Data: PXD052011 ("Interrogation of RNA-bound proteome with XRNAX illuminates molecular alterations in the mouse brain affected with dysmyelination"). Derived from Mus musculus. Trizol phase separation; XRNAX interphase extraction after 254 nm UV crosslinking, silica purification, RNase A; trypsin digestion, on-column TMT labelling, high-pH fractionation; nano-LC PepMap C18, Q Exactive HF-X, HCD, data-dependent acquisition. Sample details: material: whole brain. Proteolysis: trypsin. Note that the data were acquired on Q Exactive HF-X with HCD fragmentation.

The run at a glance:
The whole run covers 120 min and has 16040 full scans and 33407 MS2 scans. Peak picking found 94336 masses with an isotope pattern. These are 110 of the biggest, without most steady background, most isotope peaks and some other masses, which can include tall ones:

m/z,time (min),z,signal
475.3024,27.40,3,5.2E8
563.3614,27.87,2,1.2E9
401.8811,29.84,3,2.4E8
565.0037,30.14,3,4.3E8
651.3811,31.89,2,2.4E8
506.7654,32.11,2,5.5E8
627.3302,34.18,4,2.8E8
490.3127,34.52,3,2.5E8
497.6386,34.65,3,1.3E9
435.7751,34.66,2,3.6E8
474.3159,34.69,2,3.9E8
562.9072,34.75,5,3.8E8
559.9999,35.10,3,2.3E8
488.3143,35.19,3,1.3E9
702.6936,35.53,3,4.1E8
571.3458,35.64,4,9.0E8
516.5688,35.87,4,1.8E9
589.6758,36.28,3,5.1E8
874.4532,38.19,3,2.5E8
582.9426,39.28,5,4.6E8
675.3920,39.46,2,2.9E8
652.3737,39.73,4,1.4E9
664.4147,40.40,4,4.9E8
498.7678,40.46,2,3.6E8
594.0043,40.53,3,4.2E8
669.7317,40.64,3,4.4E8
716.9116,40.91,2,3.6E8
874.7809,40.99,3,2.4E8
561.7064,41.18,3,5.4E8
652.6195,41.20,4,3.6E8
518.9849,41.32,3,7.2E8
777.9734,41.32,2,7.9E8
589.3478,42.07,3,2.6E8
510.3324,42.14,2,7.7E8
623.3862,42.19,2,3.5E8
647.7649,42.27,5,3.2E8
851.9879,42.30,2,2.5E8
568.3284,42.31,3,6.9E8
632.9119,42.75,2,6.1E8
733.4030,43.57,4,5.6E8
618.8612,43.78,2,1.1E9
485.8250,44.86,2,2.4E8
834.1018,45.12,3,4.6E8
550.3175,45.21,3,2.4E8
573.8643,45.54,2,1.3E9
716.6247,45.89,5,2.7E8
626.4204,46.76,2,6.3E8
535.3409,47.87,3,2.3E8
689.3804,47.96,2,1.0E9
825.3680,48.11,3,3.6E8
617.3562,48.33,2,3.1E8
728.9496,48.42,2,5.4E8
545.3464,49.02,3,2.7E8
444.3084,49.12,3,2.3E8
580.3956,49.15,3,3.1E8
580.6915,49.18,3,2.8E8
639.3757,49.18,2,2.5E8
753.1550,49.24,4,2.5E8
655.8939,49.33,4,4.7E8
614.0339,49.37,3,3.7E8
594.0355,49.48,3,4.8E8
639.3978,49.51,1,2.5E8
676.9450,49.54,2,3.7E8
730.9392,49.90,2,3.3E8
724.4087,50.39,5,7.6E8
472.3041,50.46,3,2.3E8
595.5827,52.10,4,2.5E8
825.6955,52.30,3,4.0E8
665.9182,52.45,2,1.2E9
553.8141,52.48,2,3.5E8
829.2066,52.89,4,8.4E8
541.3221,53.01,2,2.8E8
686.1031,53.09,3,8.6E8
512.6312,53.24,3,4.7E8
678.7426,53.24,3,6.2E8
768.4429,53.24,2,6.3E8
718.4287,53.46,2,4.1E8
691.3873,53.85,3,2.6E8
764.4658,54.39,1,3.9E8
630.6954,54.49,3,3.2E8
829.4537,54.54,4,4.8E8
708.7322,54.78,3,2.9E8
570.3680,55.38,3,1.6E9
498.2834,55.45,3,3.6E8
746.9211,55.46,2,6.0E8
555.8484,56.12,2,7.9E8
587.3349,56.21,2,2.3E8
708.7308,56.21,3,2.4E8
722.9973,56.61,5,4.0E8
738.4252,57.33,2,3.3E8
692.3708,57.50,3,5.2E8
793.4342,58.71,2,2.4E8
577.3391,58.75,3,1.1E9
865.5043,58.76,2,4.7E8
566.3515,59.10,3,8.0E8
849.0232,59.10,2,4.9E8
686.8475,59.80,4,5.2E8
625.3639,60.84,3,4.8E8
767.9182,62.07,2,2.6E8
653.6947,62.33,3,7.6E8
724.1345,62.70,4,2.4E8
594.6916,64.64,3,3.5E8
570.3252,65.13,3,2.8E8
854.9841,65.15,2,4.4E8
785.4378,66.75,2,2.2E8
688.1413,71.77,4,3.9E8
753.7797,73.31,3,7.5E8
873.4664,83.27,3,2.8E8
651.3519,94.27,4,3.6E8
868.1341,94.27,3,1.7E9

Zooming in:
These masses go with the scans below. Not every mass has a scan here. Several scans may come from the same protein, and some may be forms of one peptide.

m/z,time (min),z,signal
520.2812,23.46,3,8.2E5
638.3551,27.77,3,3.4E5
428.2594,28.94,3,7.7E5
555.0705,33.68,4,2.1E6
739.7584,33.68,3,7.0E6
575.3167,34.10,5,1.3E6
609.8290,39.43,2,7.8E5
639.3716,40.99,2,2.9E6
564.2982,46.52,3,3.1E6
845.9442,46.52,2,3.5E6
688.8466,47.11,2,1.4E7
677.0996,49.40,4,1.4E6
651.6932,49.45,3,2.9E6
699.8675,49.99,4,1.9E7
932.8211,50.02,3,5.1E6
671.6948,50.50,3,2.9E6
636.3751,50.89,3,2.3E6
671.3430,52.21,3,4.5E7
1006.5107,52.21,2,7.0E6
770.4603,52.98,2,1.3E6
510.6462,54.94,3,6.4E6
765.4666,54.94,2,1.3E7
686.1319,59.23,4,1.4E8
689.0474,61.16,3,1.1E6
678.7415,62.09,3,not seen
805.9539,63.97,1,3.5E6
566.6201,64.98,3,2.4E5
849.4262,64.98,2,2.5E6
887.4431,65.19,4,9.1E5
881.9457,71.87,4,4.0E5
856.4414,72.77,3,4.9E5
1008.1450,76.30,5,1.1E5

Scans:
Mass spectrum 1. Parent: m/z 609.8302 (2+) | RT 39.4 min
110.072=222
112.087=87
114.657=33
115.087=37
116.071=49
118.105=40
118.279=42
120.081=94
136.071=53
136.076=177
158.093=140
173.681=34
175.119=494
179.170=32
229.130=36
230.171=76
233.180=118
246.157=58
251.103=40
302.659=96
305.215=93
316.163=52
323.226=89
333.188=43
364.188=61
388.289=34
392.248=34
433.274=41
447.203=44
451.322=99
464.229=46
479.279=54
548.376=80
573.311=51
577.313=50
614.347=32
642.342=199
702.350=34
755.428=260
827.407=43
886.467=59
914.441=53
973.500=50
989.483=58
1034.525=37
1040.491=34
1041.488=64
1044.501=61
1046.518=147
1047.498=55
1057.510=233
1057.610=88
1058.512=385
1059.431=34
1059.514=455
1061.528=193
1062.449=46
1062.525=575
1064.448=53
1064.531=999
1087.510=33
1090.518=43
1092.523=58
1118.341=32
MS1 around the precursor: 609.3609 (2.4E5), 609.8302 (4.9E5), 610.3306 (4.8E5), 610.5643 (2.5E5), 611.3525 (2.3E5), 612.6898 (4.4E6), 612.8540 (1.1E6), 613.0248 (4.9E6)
Annotated peaks: 175.119 y(1) +R; 246.157 y(2) +A; 333.188 y(3) +S; 464.229 y(4) +M; 577.313 y(5) +L; 827.407 y(7) +SY; 392.248 b(1) +(tmtpro)-S; 479.279 b(2) +S; 642.342 b(3) +Y; 755.428 b(4) +L; 886.467 b(5) +M; 973.500 b(6) +S; 158.093 y(1)-NH3; 229.130 y(2)-NH3; 316.163 y(3)-NH3; 447.203 y(4)-NH3; 614.347 a(3); 364.188 int(SYL); 112.087 Imm-R-NH3; 136.076 Imm-Y; 305.215 tag ion
Peptide call: (tmtpro)-SSYLMSAR
Probability: 99%
Protein: Neurofilament light polypeptide (Nefl, P08551)

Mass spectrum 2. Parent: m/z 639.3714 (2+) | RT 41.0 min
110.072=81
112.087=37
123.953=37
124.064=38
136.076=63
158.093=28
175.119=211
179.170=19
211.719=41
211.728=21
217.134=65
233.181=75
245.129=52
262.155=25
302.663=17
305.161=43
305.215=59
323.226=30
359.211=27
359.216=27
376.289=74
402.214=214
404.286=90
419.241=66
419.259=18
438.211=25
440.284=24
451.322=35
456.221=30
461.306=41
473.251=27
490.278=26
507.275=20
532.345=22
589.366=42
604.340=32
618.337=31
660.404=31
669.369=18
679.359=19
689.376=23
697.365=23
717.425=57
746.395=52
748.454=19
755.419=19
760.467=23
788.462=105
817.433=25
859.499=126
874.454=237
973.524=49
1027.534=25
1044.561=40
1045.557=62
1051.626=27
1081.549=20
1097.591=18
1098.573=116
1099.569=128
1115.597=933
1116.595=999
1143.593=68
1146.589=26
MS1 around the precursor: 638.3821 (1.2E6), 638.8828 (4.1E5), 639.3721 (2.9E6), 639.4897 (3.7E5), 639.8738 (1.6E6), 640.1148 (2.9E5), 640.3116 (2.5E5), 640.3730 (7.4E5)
Annotated peaks: 175.119 y(1) +R; 419.241 y(3) +PF; 490.278 y(4) +A; 618.337 y(6) +GA; 689.376 y(7) +A; 746.395 y(8) +G; 817.433 y(9) +A; 874.454 y(10) +G; 404.286 b(1) +(tmtpro)-V; 461.306 b(2) +G; 532.345 b(3) +A; 589.366 b(4) +G; 660.404 b(5) +A; 717.425 b(6) +G; 788.462 b(7) +A; 859.499 b(8) +A; 158.093 y(1)-NH3; 305.161 y(2)-NH3; 402.214 y(3)-NH3; 473.251 y(4)-NH3; 376.289 a(1); 760.467 a(7); 112.087 Imm-R-NH3; 305.215 tag ion
Peptide call: (tmtpro)-VGAGAGAAPFR
Probability: 99%
Protein: RNA-binding protein 15 (Rbm15, Q0VBL3)

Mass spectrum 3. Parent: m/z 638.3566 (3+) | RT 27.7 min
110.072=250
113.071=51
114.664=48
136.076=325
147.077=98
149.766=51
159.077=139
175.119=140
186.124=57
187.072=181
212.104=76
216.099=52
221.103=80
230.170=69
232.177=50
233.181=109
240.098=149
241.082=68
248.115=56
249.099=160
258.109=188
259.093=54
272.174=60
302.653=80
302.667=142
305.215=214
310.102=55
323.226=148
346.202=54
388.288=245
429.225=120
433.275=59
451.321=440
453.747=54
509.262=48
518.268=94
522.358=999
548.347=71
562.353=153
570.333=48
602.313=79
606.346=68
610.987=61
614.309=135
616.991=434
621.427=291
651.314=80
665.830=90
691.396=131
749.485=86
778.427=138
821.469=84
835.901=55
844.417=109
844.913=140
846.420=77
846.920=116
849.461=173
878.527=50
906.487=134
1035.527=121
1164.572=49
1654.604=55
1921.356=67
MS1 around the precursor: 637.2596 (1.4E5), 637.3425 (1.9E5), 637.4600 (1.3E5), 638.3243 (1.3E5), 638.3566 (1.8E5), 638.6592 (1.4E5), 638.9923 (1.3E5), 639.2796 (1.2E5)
Annotated peaks: 451.321 y(1) +K(tmtpro); 522.358 y(2) +A; 621.427 y(3) +V; 749.485 y(4) +Q; 878.527 y(5) +E; 562.353 b(2) +K(tmtpro)E; 691.396 b(3) +E; 346.202 b(3)^2; 778.427 b(4) +S; 849.461 b(5) +A; 906.487 b(6) +G; 453.747 b(6)^2; 1035.527 b(7) +E; 518.268 b(7)^2; 1164.572 b(8) +E; 509.262 b(7)-H2O^2; 821.469 a(5); 216.099 int(SAG); 240.098 int(AGE-H2O); 258.109 int(AGE); 305.215 tag ion
Peptide call: K(tmtpro)EESAGEEQVAK(tmtpro)
Probability: 98%
Protein: Neurofilament light polypeptide (Nefl, P08551)

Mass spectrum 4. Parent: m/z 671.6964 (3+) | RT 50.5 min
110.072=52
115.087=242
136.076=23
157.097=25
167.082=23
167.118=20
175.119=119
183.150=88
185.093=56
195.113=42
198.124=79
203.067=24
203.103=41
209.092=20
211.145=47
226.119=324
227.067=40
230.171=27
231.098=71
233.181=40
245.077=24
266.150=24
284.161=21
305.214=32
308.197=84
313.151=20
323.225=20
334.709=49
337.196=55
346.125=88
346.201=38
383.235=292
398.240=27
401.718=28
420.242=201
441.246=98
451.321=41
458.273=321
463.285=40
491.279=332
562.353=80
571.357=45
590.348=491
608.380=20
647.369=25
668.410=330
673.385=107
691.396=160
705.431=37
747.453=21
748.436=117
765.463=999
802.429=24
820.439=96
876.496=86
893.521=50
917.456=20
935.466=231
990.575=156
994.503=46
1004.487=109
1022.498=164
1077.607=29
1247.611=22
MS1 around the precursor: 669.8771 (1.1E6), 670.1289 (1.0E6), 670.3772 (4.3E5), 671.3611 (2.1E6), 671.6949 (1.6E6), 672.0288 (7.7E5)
Annotated peaks: 175.119 y(1) +R; 458.273 y(4) +PSV; 571.357 y(5) +L; 668.410 y(6) +P; 334.709 y(6)^2; 765.463 y(7) +P; 383.235 y(7)^2; 893.521 y(8) +Q; 990.575 y(9) +P; 1077.607 y(10) +S; 420.242 b(1) +(tmtpro)-D; 491.279 b(2) +A; 590.348 b(3) +V; 691.396 b(4) +T; 820.439 b(5) +E; 935.466 b(6) +D; 1022.498 b(7) +S; 1247.611 b(9) +PQ; 441.246 y(4)-NH3; 747.453 y(7)-H2O; 748.436 y(7)-NH3; 876.496 y(8)-NH3; 673.385 b(4)-H2O; 802.429 b(5)-H2O; 917.456 b(6)-H2O; 1004.487 b(7)-H2O; 463.285 a(2); 562.353 a(3); 994.503 a(7); 157.097 int(SP-CO); 167.082 int(SP-H2O); 167.118 int(PP-CO); 183.150 int(PL-CO); 185.093 int(SP); 195.113 int(PP); 198.124 int(PQ-CO); 203.067 int(DS); 203.103 int(TE-CO); 211.145 int(PL); 226.119 int(PQ); 227.067 int(ED-H2O); 231.098 int(TE); 245.077 int(ED); 266.150 int(PSV-H2O); 284.161 int(PSV); 308.197 int(PPL); 313.151 int(SPQ); 346.125 int(TED); 305.214 tag ion
Peptide call: (tmtpro)-DAVTEDSPQPPLPSVR as its M+1 isotope
Probability: 99%
Protein: TP53-binding protein 1 (Tp53bp1, P70399)

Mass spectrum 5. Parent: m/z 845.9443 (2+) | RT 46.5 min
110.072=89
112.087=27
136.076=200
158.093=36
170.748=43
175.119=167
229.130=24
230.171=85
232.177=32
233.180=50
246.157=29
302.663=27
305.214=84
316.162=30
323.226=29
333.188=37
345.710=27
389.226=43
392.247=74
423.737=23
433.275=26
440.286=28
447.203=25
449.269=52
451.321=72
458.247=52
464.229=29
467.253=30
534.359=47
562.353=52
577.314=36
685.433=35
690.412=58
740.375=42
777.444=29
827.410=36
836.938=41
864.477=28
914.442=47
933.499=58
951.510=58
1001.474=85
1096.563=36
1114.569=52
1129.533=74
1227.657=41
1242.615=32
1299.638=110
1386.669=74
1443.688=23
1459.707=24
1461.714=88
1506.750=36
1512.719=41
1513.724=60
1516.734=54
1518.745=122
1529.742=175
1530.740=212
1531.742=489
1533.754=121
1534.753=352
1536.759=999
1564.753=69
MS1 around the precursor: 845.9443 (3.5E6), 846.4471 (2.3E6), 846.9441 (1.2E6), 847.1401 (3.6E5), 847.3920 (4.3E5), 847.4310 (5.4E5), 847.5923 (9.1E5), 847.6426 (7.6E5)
Compared with scan 1, this peptide measures about 472.23 Da heavier. Recurring here: that scan's b(1), y(1), y(2), y(3), y(4), y(5) and y(7). Shifted by that mass: scan 1's b(2) to 951.510 (b(7) here), b(3) to 1114.569 (b(8) here), b(4) to 1227.657 (b(9) here).
Annotated peaks: 175.119 y(1) +R; 246.157 y(2) +A; 333.188 y(3) +S; 464.229 y(4) +M; 577.314 y(5) +L; 740.375 y(6) +Y; 827.410 y(7) +S; 914.442 y(8) +S; 1001.474 y(9) +S; 1129.533 y(10) +Q; 1242.615 y(11) +L; 1299.638 y(12) +G; 392.247 b(1) +(tmtpro)-S; 449.269 b(2) +G; 562.353 b(3) +L; 690.412 b(4) +Q; 777.444 b(5) +S; 864.477 b(6) +S; 951.510 b(7) +S; 1114.569 b(8) +Y; 1227.657 b(9) +L; 158.093 y(1)-NH3; 229.130 y(2)-NH3; 316.162 y(3)-NH3; 447.203 y(4)-NH3; 933.499 b(7)-H2O; 1096.563 b(8)-H2O; 534.359 a(3); 836.938 prec-H2O^2; 112.087 Imm-R-NH3; 136.076 Imm-Y; 305.214 tag ion
Peptide call: (tmtpro)-SGLQSSSYLMSAR
Probability: 99%
Protein: Neurofilament light polypeptide (Nefl, P08551)

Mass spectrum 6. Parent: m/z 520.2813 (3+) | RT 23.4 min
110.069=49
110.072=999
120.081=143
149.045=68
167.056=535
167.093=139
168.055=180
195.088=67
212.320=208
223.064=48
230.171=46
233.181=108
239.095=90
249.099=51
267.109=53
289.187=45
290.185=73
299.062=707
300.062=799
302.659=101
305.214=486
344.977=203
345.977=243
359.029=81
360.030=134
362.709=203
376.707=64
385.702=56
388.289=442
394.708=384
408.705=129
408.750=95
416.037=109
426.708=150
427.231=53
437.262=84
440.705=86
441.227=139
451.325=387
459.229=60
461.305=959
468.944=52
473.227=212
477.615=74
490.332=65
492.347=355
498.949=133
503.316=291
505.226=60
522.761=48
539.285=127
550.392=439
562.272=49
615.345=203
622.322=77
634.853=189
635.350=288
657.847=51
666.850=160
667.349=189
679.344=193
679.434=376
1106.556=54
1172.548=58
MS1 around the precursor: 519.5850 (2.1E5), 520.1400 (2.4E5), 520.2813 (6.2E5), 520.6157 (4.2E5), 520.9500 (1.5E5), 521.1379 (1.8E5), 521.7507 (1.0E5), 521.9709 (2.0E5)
Annotated peaks: 451.325 y(1) +K(tmtpro); 550.392 y(2) +V; 679.434 y(3) +E; 408.750 y(4)^2 +H; 437.262 y(5)^2 +G; 539.285 b(2) +(tmtpro)-SM(ox); 440.705 b(5)^2 +M(ox)GH; 505.226 b(6)^2 +E; 622.322 b(3)-CH4SO; 679.344 b(4)-CH4SO; 498.949 prec-CH4SO^3; 110.072 Imm-H; 305.214 tag ion
Peptide call: (tmtpro)-SM(ox)M(ox)GHEVK(tmtpro)
Probability: 99%
Protein: Solute carrier family 22 member 23 (Slc22a23, Q3UHH2)

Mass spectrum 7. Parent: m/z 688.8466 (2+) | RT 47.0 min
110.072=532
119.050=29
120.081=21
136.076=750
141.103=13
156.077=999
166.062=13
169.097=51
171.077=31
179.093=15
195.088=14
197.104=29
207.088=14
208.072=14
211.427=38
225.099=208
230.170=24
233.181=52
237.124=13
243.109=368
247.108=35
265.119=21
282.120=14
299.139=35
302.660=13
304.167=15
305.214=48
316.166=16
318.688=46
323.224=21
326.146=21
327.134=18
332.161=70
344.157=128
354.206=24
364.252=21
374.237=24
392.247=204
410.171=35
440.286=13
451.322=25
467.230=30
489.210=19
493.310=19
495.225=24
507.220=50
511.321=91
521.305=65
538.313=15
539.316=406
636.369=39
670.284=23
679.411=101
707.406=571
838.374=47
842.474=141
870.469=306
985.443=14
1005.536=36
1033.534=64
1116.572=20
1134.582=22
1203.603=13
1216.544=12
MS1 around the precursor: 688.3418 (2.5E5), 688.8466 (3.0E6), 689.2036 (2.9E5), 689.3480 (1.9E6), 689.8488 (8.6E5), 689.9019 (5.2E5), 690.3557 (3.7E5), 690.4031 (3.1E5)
Annotated peaks: 156.077 y(1) +H; 243.109 y(2) +S; 344.157 y(3) +T; 507.220 y(4) +Y; 670.284 y(5) +Y; 838.374 y(7) +PA; 985.443 y(8) +F; 392.247 b(1) +(tmtpro)-S; 539.316 b(2) +F; 636.369 b(3) +P; 707.406 b(4) +A; 870.469 b(5) +Y; 1033.534 b(6) +Y; 1134.582 b(7) +T; 225.099 y(2)-H2O; 326.146 y(3)-H2O; 489.210 y(4)-H2O; 521.305 b(2)-H2O; 1116.572 b(7)-H2O; 1203.603 b(8)-H2O; 364.252 a(1); 511.321 a(2); 679.411 a(4); 842.474 a(5); 1005.536 a(6); 141.103 int(PA-CO); 169.097 int(PA); 237.124 int(YT-CO); 247.108 int(YT-H2O); 265.119 int(YT); 299.139 int(YY-CO); 316.166 int(FPA); 327.134 int(YY); 332.161 int(PAY); 495.225 int(PAYY); 110.072 Imm-H; 120.081 Imm-F; 136.076 Imm-Y; 305.214 tag ion
Peptide call: (tmtpro)-SFPAYYTSH
Probability: 99%
Protein: Neurofilament light polypeptide (Nefl, P08551)

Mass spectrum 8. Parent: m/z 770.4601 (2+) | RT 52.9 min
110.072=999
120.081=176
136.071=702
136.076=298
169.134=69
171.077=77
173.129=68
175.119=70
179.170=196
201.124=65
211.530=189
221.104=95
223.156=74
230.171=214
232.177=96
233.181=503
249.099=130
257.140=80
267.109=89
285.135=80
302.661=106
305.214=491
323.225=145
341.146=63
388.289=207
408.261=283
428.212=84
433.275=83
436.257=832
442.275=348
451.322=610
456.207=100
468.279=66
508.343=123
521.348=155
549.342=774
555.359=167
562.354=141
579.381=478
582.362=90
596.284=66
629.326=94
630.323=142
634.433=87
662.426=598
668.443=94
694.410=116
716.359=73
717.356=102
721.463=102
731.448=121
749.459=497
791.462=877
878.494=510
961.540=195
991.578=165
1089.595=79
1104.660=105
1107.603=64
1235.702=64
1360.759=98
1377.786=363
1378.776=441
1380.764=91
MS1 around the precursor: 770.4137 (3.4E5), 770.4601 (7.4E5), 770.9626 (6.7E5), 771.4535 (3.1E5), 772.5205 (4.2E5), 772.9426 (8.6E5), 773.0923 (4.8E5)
Annotated peaks: 451.322 y(1) +K(tmtpro); 579.381 y(2) +Q; 694.410 y(3) +D; 791.462 y(4) +P; 878.494 y(5) +S; 991.578 y(6) +L; 1104.660 y(7) +L; 436.257 b(1) +(tmtpro)-M; 549.342 b(2) +L; 662.426 b(3) +L; 749.459 b(4) +S; 961.540 b(6) +PD; 1089.595 b(7) +Q; 562.354 y(2)-NH3; 731.448 b(4)-H2O; 408.261 a(1); 521.348 a(2); 634.433 a(3); 721.463 a(4); 173.129 int(LS-CO); 201.124 int(LS); 341.146 int(PDQ); 305.214 tag ion
Peptide call: (tmtpro)-MLLSPDQK(tmtpro)
Probability: 99%
Protein: Hepatic and glial cell adhesion molecule (Hepacam, Q640R3)

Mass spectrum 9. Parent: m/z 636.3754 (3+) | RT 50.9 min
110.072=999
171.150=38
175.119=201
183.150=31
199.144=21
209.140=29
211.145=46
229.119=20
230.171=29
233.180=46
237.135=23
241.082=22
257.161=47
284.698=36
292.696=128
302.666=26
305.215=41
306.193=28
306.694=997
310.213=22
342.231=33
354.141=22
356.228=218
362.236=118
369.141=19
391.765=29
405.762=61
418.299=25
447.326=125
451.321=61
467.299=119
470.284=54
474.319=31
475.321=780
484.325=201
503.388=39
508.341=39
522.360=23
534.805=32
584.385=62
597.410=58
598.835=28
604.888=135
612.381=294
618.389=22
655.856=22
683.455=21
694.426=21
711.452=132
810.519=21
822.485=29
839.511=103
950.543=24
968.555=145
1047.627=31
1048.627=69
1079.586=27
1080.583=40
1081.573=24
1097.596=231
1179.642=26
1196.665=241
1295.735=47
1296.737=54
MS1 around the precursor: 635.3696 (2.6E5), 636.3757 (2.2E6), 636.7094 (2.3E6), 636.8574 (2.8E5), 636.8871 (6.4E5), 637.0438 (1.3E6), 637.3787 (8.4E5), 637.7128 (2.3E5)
Annotated peaks: 175.119 y(1) +R; 484.325 y(4) +PLV; 597.410 y(5) +L; 839.511 y(7) +QN; 968.555 y(8) +E; 1097.596 y(9) +E; 1295.735 y(11) +VV; 362.236 b(1) +(tmtpro)-G; 475.321 b(2) +I; 612.381 b(3) +H; 306.694 b(3)^2; 711.452 b(4) +V; 356.228 b(4)^2; 810.519 b(5) +V; 405.762 b(5)^2; 470.284 b(6)^2 +E; 534.805 b(7)^2 +E; 1196.665 b(8) +Q; 598.835 b(8)^2; 655.856 b(9)^2 +N; 257.161 y(2)-NH3; 467.299 y(4)-NH3; 694.426 y(6)-NH3; 822.485 y(7)-NH3; 950.543 y(8)-H2O; 1079.586 y(9)-H2O; 1179.642 b(8)-NH3; 447.326 a(2); 584.385 a(3); 683.455 a(4); 171.150 int(VV-CO); 183.150 int(LP-CO); 199.144 int(VV); 209.140 int(HV-CO); 211.145 int(LP); 229.119 int(VE); 237.135 int(HV); 310.213 int(PLV); 110.072 Imm-H; 305.215 tag ion; 1296.737 y(11) iso1
Peptide call: (tmtpro)-GIHVVEEQNLPLVR
Probability: 99%
Protein: TP53-binding protein 1 (Tp53bp1, P70399)

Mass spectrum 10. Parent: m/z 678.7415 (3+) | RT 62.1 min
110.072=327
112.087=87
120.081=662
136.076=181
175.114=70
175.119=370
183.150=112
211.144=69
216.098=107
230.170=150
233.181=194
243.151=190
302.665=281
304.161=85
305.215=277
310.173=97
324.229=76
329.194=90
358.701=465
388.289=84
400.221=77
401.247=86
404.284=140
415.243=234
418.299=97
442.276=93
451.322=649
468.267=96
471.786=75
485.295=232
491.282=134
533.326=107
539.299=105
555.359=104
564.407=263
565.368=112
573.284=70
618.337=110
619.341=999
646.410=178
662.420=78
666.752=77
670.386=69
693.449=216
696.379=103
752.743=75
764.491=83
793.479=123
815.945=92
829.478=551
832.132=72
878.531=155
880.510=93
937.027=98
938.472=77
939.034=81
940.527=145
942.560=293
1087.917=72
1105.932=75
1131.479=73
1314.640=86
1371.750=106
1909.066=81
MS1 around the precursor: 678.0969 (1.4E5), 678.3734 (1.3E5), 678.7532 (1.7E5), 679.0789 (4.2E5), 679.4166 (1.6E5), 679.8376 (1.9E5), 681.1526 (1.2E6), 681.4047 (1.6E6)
Annotated peaks: 451.322 y(1) +K(tmtpro); 564.407 y(2) +L; 693.449 y(3) +E; 764.491 y(4) +A; 878.531 y(5) +N; 491.282 b(2) +(tmtpro)-GE; 619.341 b(3) +Q; 829.478 b(5) +PL; 942.560 b(6) +L; 324.229 int(PLL); 400.221 int(LTNA); 305.215 tag ion
Peptide call: (tmtpro)-GEQPLLLTNAELK(tmtpro)
Probability: 99%
Protein: Solute carrier family 22 member 23 (Slc22a23, Q3UHH2)

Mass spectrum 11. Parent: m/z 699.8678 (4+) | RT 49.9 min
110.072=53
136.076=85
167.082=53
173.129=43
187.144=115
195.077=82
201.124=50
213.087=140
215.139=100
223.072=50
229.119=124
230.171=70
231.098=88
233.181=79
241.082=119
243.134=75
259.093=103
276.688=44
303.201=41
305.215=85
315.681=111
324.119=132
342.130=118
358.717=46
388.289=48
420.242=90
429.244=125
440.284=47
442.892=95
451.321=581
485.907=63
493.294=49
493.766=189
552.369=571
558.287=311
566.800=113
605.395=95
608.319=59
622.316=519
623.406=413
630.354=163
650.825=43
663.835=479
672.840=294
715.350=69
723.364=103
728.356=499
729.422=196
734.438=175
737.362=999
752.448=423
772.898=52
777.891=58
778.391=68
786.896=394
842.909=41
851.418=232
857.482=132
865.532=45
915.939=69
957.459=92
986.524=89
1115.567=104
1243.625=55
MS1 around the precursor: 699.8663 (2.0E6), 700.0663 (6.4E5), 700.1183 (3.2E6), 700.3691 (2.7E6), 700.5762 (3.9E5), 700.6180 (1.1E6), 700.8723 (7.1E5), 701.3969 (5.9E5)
Annotated peaks: 451.321 y(1) +K(tmtpro); 552.369 y(2) +T; 276.688 y(2)^2; 623.406 y(3) +A; 752.448 y(4) +E; 865.532 y(5) +I; 493.294 b(2) +(tmtpro)-TS; 630.354 b(3) +H; 315.681 b(3)^2; 729.422 b(4) +V; 857.482 b(5) +Q; 429.244 b(5)^2; 986.524 b(6) +E; 493.766 b(6)^2; 1115.567 b(7) +E; 558.287 b(7)^2; 1243.625 b(8) +Q; 622.316 b(8)^2; 672.840 b(9)^2 +T; 737.362 b(10)^2 +E; 786.896 b(11)^2 +V; 851.418 b(12)^2 +E; 915.939 b(13)^2 +E; 605.395 y(3)-H2O; 303.201 y(3)-H2O^2; 734.438 y(4)-H2O; 420.242 b(5)-H2O^2; 663.835 b(9)-H2O^2; 728.356 b(10)-H2O^2; 777.891 b(11)-H2O^2; 842.909 b(12)-NH3^2; 957.459 b(14)-H2O^2; 187.144 int(TI-CO); 201.124 int(EV-CO); 213.087 int(TE-H2O); 215.139 int(TI); 229.119 int(EV); 231.098 int(TE); 241.082 int(EE-H2O); 243.134 int(IE); 259.093 int(EE); 110.072 Imm-H; 305.215 tag ion; 778.391 b(11)-H2O^2 iso1
Peptide call: (tmtpro)-TSHVQEEQTEVEETIEATK(tmtpro)
Probability: 99%
Protein: Neurofilament light polypeptide (Nefl, P08551)

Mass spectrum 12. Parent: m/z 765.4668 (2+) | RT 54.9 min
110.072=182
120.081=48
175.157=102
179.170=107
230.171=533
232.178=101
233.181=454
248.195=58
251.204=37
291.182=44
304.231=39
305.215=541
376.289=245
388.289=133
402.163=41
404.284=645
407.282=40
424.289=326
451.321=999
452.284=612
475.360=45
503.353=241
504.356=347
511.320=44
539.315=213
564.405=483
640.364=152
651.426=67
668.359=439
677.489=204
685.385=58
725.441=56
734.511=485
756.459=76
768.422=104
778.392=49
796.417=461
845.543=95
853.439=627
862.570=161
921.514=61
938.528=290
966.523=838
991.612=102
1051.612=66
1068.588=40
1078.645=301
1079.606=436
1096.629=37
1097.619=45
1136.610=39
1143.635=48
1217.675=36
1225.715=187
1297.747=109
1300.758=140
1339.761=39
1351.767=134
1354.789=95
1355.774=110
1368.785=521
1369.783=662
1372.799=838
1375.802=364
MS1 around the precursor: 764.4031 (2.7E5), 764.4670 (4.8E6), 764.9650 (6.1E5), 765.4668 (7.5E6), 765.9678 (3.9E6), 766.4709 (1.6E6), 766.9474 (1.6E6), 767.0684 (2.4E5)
Annotated peaks: 451.321 y(1) +K(tmtpro); 564.405 y(2) +L; 677.489 y(3) +L; 734.511 y(4) +G; 862.570 y(5) +Q; 991.612 y(6) +E; 1078.645 y(7) +S; 452.284 b(1) +(tmtpro)-F; 539.315 b(2) +S; 668.359 b(3) +E; 796.417 b(4) +Q; 853.439 b(5) +G; 966.523 b(6) +L; 1079.606 b(7) +L; 845.543 y(5)-NH3; 424.289 a(1); 511.320 a(2); 640.364 a(3); 768.422 a(4); 938.528 a(6); 1051.612 a(7); 756.459 prec-H2O^2; 402.163 int(SEQG); 120.081 Imm-F; 305.215 tag ion
Peptide call: (tmtpro)-FSEQGLLK(tmtpro)
Probability: 99%
Protein: Receptor-type tyrosine-protein phosphatase zeta (Ptprz1, B9EKR1)

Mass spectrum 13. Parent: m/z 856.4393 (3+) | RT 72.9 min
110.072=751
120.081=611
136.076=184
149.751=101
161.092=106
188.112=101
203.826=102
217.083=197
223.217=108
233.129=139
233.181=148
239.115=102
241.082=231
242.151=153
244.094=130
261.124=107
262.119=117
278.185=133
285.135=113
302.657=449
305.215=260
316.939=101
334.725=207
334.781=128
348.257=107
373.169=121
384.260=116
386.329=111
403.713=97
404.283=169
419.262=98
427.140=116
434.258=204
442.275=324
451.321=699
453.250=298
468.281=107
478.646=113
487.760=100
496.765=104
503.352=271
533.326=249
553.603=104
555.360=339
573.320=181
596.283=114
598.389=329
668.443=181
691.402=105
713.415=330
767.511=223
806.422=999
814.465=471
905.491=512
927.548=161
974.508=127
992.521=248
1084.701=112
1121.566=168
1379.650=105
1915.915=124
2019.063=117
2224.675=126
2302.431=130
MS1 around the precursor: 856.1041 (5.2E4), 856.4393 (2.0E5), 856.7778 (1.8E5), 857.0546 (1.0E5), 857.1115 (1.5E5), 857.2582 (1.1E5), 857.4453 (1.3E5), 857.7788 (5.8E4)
Annotated peaks: 451.321 y(1) +K(tmtpro); 598.389 y(2) +F; 713.415 y(3) +D; 814.465 y(4) +T; 927.548 y(5) +L; 434.258 b(1) +(tmtpro)-E; 533.326 b(2) +V; 691.402 b(4) +SA; 806.422 b(5) +D; 905.491 b(6) +V; 992.521 b(7) +S; 1121.566 b(8) +E; 1379.650 b(10) +EE; 974.508 b(7)-H2O; 120.081 Imm-F; 305.215 tag ion
Peptide call: (tmtpro)-EVSADVSEEENFLTDFK(tmtpro)
Probability: 99%
Protein: Receptor-type tyrosine-protein phosphatase zeta (Ptprz1, B9EKR1)

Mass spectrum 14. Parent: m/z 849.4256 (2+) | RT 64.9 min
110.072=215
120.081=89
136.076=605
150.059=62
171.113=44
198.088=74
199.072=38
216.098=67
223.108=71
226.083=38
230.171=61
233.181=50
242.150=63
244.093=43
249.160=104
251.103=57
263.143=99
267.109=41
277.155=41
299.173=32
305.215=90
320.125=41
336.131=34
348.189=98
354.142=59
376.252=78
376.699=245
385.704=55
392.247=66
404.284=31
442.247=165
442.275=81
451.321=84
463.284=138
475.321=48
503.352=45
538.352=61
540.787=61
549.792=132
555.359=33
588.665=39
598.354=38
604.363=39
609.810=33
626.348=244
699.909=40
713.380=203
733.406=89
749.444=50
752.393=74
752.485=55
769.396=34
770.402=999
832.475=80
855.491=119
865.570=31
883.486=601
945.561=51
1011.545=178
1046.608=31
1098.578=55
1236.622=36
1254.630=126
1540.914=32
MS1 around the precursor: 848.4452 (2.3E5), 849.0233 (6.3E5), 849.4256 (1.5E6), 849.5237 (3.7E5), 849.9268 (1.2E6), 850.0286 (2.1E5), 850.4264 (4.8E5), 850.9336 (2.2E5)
Annotated peaks: 150.059 y(1) +M; 263.143 y(2) +L; 392.247 b(1) +(tmtpro)-S; 463.284 b(2) +A; 626.348 b(3) +Y; 713.380 b(4) +S; 770.402 b(5) +G; 883.486 b(6) +L; 1011.545 b(7) +Q; 1098.578 b(8) +S; 752.393 b(5)-H2O; 1254.630 b(10)-H2O; 598.354 a(3); 855.491 a(6); 171.113 int(GL); 198.088 int(QS-H2O); 216.098 int(QS); 223.108 int(YS-CO); 242.150 int(LQ); 249.160 int(YL-CO); 251.103 int(YS); 277.155 int(YL); 299.173 int(GLQ); 136.076 Imm-Y; 305.215 tag ion
Peptide call: (tmtpro)-SAYSGLQSSSYLM
Probability: 99%
Protein: Neurofilament light polypeptide (Nefl, P08551)

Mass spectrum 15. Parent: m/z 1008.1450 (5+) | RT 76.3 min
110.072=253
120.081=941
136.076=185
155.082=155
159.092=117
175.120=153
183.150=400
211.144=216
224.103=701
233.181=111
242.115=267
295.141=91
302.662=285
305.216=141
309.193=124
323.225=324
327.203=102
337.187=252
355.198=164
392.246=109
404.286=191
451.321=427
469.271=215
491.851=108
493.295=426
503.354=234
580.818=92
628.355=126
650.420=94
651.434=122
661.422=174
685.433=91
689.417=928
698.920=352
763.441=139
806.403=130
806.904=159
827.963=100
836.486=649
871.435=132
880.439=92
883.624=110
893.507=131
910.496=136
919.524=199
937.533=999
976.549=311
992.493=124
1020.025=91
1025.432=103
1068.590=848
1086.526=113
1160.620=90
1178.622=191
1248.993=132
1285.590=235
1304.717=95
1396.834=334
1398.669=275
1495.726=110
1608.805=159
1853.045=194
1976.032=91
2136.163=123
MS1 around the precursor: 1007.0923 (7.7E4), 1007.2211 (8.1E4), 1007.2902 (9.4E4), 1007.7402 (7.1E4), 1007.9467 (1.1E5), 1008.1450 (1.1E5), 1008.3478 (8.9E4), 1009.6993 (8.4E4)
Annotated peaks: 451.321 y(1) +K(tmtpro); 883.624 y(2) +K(tmtpro); 491.851 y(3)^2 +V; 1396.834 y(7); 698.920 y(7)^2; 763.441 y(8)^2 +E; 827.963 y(9)^2 +E; 976.549 y(12)^2 +PSL; 2136.163 y(14) +PS; 1068.590 y(14)^2; 392.246 b(1) +(tmtpro)-S; 493.295 b(2) +T; 689.417 b(4) +PV; 836.486 b(5) +F; 937.533 b(6) +T; 919.524 b(6)-H2O; 1160.620 b(9)-H2O; 661.422 a(4); 155.082 int(PG); 183.150 int(LP-CO); 211.144 int(LP); 224.103 int(PGS-H2O); 242.115 int(PGS); 355.198 int(PGSL); 110.072 Imm-H; 120.081 Imm-F; 305.216 tag ion
Peptide call: (tmtpro)-STPVFTPGSLPIPSQPEFSHDIFIPSPSLEEPSDDVK(tmtpro)K(tmtpro) as its M+2 isotope
Probability: 80%
Close rivals: (tmtpro)-STPVFTPGSLPIPSQ(deam)PEFSHDIFIPSPSLEEPSDDVK(tmtpro)K(tmtpro) as its M+1 isotope (confidence 10%)
Protein: TP53-binding protein 1 (Tp53bp1, P70399)

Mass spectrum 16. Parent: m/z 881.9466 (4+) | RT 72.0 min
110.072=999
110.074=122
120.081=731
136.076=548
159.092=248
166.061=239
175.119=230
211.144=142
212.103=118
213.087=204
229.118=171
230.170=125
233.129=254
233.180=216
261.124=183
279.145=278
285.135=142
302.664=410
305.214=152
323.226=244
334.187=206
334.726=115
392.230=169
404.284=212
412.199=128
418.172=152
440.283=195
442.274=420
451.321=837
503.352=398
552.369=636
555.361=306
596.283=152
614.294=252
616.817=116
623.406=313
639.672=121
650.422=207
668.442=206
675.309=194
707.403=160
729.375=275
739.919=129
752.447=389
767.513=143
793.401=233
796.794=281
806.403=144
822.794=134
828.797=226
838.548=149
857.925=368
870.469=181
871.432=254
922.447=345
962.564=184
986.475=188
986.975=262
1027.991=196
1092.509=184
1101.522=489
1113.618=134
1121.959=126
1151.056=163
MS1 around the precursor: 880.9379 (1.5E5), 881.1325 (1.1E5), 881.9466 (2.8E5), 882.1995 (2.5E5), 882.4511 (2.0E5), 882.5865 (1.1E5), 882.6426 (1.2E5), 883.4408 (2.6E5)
Relative to scan 11, this peptide measures about 728.32 Da heavier. The peaks in common include scan 11's y(1), y(2), y(3) and y(4). Moved by the same mass, divided by the ion's charge: scan 11's b(5)^2 to 793.401 (b(11)^2 here), b(6)^2 to 857.925 (b(12)^2 here), b(7)^2 to 922.447 (b(13)^2 here), b(8)^2 to 986.475 (b(14)^2 here), b(10)^2 to 1101.522 (b(16)^2 here).
Annotated peaks: 451.321 y(1) +K(tmtpro); 552.369 y(2) +T; 623.406 y(3) +A; 752.447 y(4) +E; 707.403 b(4); 870.469 b(5) +Y; 729.375 b(10)^2; 793.401 b(11)^2 +Q; 857.925 b(12)^2 +E; 922.447 b(13)^2 +E; 986.475 b(14)^2 +Q; 1101.522 b(16)^2 +TE; 1151.056 b(17)^2 +V; 1027.991 b(15)-H2O^2; 1092.509 b(16)-H2O^2; 229.118 int(EV); 110.072 Imm-H; 120.081 Imm-F; 136.076 Imm-Y; 305.214 tag ion; 986.975 b(14)^2 iso1
Peptide call: (tmtpro)-SFPAYYTSHVQEEQTEVEETIEATK(tmtpro)
Probability: 99%
Protein: Neurofilament light polypeptide (Nefl, P08551)

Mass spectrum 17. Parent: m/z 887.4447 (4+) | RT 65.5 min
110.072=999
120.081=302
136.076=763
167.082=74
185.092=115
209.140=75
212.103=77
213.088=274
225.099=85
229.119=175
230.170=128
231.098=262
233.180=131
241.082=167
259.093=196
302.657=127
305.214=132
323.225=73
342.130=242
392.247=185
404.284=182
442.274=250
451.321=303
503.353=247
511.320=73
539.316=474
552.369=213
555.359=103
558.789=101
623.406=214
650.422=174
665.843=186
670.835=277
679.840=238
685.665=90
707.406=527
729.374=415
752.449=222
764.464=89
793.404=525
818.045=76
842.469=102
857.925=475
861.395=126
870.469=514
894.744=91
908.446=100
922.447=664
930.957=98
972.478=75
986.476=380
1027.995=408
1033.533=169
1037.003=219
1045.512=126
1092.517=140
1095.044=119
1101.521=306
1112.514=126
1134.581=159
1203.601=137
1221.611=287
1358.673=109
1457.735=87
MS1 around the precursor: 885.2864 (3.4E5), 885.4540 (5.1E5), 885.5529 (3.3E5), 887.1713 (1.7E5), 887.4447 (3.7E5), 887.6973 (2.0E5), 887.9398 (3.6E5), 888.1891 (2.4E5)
Against scan 16, the neutral mass is about 21.99 Da heavier. Recurring here: scan 16's b(12)^2, b(13)^2, b(14)^2, b(16)^2, y(1), y(2), y(3) and y(4).
Annotated peaks: 451.321 y(1) +K(tmtpro); 552.369 y(2) +T; 623.406 y(3) +A; 752.449 y(4) +E; 1045.512 y(15)^2; 1095.044 y(16)^2 +V; 392.247 b(1) +(tmtpro)-S; 539.316 b(2) +F; 707.406 b(4) +PA; 870.469 b(5) +Y; 1033.533 b(6) +Y; 1134.581 b(7) +T; 1221.611 b(8) +S; 1358.673 b(9) +H; 679.840 b(9)^2; 1457.735 b(10) +V; 729.374 b(10)^2; 793.404 b(11)^2 +Q; 857.925 b(12)^2 +E; 922.447 b(13)^2 +E; 986.476 b(14)^2 +Q; 1037.003 b(15)^2 +T; 1101.521 b(16)^2 +E; 908.446 y(13)-NH3^2; 972.478 y(14)-H2O^2; 1203.601 b(8)-H2O; 670.835 b(9)-H2O^2; 1027.995 b(15)-H2O^2; 1092.517 b(16)-H2O^2; 511.320 a(2); 842.469 a(5); 213.088 int(TE-H2O); 225.099 int(SH); 229.119 int(EV); 231.098 int(TE); 241.082 int(EE-H2O); 259.093 int(EE); 110.072 Imm-H; 120.081 Imm-F; 136.076 Imm-Y; 305.214 tag ion
Peptide call: (tmtpro)-SFPAYYTSHVQEEQTEVEETIEATK(tmtpro), carrying a sodium ion in place of a proton (+21.982 Da) at an undetermined site
Probability: 90%
Protein: Neurofilament light polypeptide (Nefl, P08551)

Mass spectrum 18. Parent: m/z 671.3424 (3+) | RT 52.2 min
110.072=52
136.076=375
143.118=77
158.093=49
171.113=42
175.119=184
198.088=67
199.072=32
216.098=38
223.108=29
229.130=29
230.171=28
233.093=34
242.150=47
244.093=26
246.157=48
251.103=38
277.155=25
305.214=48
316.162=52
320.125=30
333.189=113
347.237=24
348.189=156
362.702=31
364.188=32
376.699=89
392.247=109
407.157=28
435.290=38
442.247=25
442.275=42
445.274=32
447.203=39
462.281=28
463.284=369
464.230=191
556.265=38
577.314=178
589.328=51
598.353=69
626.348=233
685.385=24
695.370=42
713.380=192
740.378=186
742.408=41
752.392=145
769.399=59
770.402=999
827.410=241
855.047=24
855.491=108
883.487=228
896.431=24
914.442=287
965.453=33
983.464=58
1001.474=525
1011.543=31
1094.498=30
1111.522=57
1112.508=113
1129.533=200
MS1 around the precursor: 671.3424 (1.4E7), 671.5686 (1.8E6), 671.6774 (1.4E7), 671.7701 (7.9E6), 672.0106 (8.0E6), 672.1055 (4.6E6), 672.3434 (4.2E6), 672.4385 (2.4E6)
Against scan 14, this peptide measures about 314.17 Da heavier. The peaks in common include that scan's b(1), b(2), b(3), b(4), b(5), b(6) and b(7). Shifted by that mass: that scan's y(1) to 464.230 (y(4) here), y(2) to 577.314 (y(5) here).
Annotated peaks: 175.119 y(1) +R; 246.157 y(2) +A; 333.189 y(3) +S; 464.230 y(4) +M; 577.314 y(5) +L; 740.378 y(6) +Y; 827.410 y(7) +S; 914.442 y(8) +S; 1001.474 y(9) +S; 1129.533 y(10) +Q; 392.247 b(1) +(tmtpro)-S; 463.284 b(2) +A; 626.348 b(3) +Y; 713.380 b(4) +S; 770.402 b(5) +G; 883.487 b(6) +L; 1011.543 b(7) +Q; 158.093 y(1)-NH3; 229.130 y(2)-NH3; 316.162 y(3)-NH3; 447.203 y(4)-NH3; 896.431 y(8)-H2O; 983.464 y(9)-H2O; 1111.522 y(10)-H2O; 1112.508 y(10)-NH3; 556.265 y(10)-H2O^2; 445.274 b(2)-H2O; 695.370 b(4)-H2O; 752.392 b(5)-H2O; 435.290 a(2); 598.353 a(3); 685.385 a(4); 742.408 a(5); 855.491 a(6); 143.118 int(GL-CO); 171.113 int(GL); 198.088 int(QS-H2O); 216.098 int(QS); 223.108 int(YS-CO); 233.093 int(YS-H2O); 242.150 int(LQ); 251.103 int(YS); 277.155 int(YL); 364.188 int(SYL); 136.076 Imm-Y; 305.214 tag ion
Peptide call: (tmtpro)-SAYSGLQSSSYLMSAR
Probability: 99%
Protein: Neurofilament light polypeptide (Nefl, P08551)

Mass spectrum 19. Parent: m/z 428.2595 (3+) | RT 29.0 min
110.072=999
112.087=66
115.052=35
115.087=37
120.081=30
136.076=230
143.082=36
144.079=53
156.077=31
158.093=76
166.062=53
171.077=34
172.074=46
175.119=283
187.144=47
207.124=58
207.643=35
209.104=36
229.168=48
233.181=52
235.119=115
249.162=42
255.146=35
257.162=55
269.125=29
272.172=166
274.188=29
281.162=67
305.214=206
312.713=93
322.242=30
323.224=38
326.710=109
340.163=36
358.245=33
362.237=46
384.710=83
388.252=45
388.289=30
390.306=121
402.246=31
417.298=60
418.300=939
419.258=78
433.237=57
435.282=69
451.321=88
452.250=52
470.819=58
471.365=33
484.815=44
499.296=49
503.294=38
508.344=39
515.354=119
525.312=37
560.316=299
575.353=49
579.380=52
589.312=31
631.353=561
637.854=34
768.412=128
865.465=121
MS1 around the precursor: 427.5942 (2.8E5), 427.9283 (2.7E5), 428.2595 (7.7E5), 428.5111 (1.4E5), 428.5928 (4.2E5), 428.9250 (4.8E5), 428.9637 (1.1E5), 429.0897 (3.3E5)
Annotated peaks: 175.119 y(1) +R; 274.188 y(2) +V; 402.246 y(3) +Q; 503.294 y(4) +T; 560.316 y(5) +G; 631.353 y(6) +A; 768.412 y(7) +H; 384.710 y(7)^2; 865.465 y(8) +P; 433.237 y(8)^2; 418.300 b(1) +(tmtpro)-L; 515.354 b(2) +P; 326.710 b(3)^2 +H; 158.093 y(1)-NH3; 257.162 y(2)-NH3; 390.306 a(1); 207.124 int(PH-CO); 209.104 int(HA); 235.119 int(PH); 110.072 Imm-H; 112.087 Imm-R-NH3; 305.214 tag ion
Peptide call: (tmtpro)-LPHAGTQVR
Probability: 99%
Protein: Integrin alpha-6 (Itga6, Q61739)

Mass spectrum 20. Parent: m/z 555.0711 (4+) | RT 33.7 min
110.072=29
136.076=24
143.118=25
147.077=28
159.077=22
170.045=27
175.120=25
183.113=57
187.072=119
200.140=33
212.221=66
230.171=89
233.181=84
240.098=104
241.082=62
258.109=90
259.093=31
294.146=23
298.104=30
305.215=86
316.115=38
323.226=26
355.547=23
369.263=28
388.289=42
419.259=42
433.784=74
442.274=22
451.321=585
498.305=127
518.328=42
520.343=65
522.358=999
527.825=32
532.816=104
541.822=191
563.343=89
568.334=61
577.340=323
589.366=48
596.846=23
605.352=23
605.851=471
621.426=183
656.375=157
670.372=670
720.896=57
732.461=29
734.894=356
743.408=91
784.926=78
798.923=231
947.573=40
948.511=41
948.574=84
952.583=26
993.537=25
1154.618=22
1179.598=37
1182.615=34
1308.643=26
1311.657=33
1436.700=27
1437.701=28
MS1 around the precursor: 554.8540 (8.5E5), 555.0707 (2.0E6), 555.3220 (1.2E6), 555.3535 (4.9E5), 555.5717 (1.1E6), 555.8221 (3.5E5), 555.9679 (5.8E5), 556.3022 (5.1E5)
Against scan 3, the neutral mass is about 304.21 Da heavier. Recurring here: scan 3's y(1), y(2) and y(3). Shifted by that mass, divided by the ion's charge: scan 3's b(3)^2 to 498.305, b(6)^2 to 605.851, b(7)^2 to 670.372.
Annotated peaks: 451.321 y(1) +K(tmtpro); 522.358 y(2) +A; 621.426 y(3) +V; 369.263 b(1)^2 +(tmtpro)-K(tmtpro); 433.784 b(2)^2 +E; 498.305 b(3)^2 +E; 541.822 b(4)^2 +S; 577.340 b(5)^2 +A; 605.851 b(6)^2 +G; 670.372 b(7)^2 +E; 734.894 b(8)^2 +E; 798.923 b(9)^2 +Q; 732.461 y(4)-NH3; 532.816 b(4)-H2O^2; 568.334 b(5)-H2O^2; 596.846 b(6)-H2O^2; 159.077 int(SA); 187.072 int(GE); 240.098 int(EQ-H2O); 241.082 int(EE-H2O); 258.109 int(EQ); 259.093 int(EE); 298.104 int(GEE-H2O); 316.115 int(GEE); 305.215 tag ion
Peptide call: (tmtpro)-K(tmtpro)EESAGEEQVAK(tmtpro)
Probability: 99%
Protein: Neurofilament light polypeptide (Nefl, P08551)

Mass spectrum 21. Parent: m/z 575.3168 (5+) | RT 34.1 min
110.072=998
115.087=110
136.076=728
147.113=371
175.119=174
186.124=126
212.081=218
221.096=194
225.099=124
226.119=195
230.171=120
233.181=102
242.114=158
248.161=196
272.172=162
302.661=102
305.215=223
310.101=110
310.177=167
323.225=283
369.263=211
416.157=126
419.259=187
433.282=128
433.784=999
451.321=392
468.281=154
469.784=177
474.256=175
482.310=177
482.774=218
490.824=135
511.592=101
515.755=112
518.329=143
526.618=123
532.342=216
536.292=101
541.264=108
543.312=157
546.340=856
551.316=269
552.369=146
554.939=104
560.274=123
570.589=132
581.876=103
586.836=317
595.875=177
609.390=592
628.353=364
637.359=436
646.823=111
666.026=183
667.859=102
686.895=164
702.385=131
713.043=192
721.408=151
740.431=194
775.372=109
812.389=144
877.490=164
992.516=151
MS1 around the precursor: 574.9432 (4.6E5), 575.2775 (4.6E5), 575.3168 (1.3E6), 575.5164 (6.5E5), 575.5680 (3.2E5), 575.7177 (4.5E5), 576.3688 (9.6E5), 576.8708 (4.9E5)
Annotated peaks: 451.321 y(1) +K(tmtpro); 552.369 y(2) +T; 609.390 y(3) +G; 740.431 y(4) +M; 877.490 y(5) +H; 992.516 y(6) +N(deam); 646.823 y(8)^2 +HY; 369.263 b(1)^2 +(tmtpro)-K(tmtpro); 433.784 b(2)^2 +E; 482.310 b(3)^2 +P; 546.340 b(4)^2 +Q; 595.875 b(5)^2 +V; 666.026 b(12)^3; 226.119 int(PQ); 416.157 int(HYN(deam)); 110.072 Imm-H; 136.076 Imm-Y; 305.215 tag ion
Peptide call: (tmtpro)-K(tmtpro)EPQVSTTTHYN(deam)HMGTK(tmtpro)
Probability: 99%
Protein: Receptor-type tyrosine-protein phosphatase zeta (Ptprz1, B9EKR1)

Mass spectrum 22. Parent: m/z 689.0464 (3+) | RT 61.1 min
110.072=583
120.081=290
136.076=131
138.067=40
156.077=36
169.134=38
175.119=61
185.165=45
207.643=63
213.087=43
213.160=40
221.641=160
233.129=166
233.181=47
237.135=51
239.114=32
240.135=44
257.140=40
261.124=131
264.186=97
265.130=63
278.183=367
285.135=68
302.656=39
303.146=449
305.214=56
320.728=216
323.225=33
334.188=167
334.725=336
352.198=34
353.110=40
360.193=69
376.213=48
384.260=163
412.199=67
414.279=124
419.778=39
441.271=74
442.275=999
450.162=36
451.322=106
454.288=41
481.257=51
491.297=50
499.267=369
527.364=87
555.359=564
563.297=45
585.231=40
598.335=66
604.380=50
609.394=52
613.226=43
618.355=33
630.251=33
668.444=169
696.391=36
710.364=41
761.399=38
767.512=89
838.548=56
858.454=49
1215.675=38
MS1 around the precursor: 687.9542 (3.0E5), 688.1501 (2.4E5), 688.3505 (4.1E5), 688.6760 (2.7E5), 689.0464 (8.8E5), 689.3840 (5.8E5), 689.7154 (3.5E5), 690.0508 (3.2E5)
Annotated peaks: no ion series assigned
Peptide call: unknown

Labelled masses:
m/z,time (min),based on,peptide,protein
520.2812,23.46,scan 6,(tmtpro)-SM(ox)M(ox)GHEVK(tmtpro),Slc22a23
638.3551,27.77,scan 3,K(tmtpro)EESAGEEQVAK(tmtpro),Nefl
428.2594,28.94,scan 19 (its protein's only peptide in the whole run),(tmtpro)-LPHAGTQVR,Itga6 (rests on one peptide)
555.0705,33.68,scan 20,(tmtpro)-K(tmtpro)EESAGEEQVAK(tmtpro),Nefl
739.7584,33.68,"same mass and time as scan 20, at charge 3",(tmtpro)-K(tmtpro)EESAGEEQVAK(tmtpro),Nefl
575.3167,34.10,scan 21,(tmtpro)-K(tmtpro)EPQVSTTTHYN(deam)HMGTK(tmtpro),Ptprz1
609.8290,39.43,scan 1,(tmtpro)-SSYLMSAR,Nefl
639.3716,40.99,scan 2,(tmtpro)-VGAGAGAAPFR,Rbm15
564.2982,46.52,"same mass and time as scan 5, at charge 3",(tmtpro)-SGLQSSSYLMSAR,Nefl
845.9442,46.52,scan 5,(tmtpro)-SGLQSSSYLMSAR,Nefl
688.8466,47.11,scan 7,(tmtpro)-SFPAYYTSH,Nefl
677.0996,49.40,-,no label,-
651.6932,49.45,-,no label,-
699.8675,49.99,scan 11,(tmtpro)-TSHVQEEQTEVEETIEATK(tmtpro),Nefl
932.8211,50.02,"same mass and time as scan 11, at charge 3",(tmtpro)-TSHVQEEQTEVEETIEATK(tmtpro),Nefl
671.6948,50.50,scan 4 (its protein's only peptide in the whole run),(tmtpro)-DAVTEDSPQPPLPSVR as its M+1 isotope,Tp53bp1 (rests on one peptide)
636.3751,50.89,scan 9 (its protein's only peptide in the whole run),(tmtpro)-GIHVVEEQNLPLVR,Tp53bp1 (rests on one peptide)
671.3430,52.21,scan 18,(tmtpro)-SAYSGLQSSSYLMSAR,Nefl
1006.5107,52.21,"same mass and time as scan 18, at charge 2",(tmtpro)-SAYSGLQSSSYLMSAR,Nefl
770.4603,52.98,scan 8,(tmtpro)-MLLSPDQK(tmtpro),Hepacam
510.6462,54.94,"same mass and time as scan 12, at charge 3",(tmtpro)-FSEQGLLK(tmtpro),Ptprz1
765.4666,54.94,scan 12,(tmtpro)-FSEQGLLK(tmtpro),Ptprz1
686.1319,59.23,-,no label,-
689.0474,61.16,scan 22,no label,-
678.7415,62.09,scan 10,(tmtpro)-GEQPLLLTNAELK(tmtpro),Slc22a23
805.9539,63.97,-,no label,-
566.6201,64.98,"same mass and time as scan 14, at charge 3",(tmtpro)-SAYSGLQSSSYLM,Nefl
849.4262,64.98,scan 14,(tmtpro)-SAYSGLQSSSYLM,Nefl
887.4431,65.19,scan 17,"(tmtpro)-SFPAYYTSHVQEEQTEVEETIEATK(tmtpro) plus a sodium ion in place of a proton (+21.982 Da), site not determined",Nefl
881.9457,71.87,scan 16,(tmtpro)-SFPAYYTSHVQEEQTEVEETIEATK(tmtpro),Nefl
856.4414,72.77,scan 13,(tmtpro)-EVSADVSEEENFLTDFK(tmtpro),Ptprz1
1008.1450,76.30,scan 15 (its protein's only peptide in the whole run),(tmtpro)-STPVFTPGSLPIPSQPEFSHDIFIPSPSLEEPSDDVK(tmtpro)K(tmtpro) as its M+2 isotope (uncertain),Tp53bp1 (rests on one peptide)

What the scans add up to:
- Scans 1, 3, 5, 7, 11, 14, 16, 17, 18 and 20: 8 peptides of Neurofilament light polypeptide (Nefl, P08551). These scans cover residues 423-463 and 529-540 of its 543 residues.
- Scans 4, 9 and 15: 3 peptides of TP53-binding protein 1 (Tp53bp1, P70399). These scans cover residues 248-261, 439-476 and 816-831 of its 1969 residues.
- Scans 6 and 10: 2 peptides of Solute carrier family 22 member 23 (Slc22a23, Q3UHH2). These scans cover residues 446-453 and 650-662 of its 689 residues.
- Scans 12, 13 and 21: 3 peptides of Receptor-type tyrosine-protein phosphatase zeta (Ptprz1, B9EKR1). These scans cover residues 457-473, 570-586 and 1276-1283 of its 2312 residues.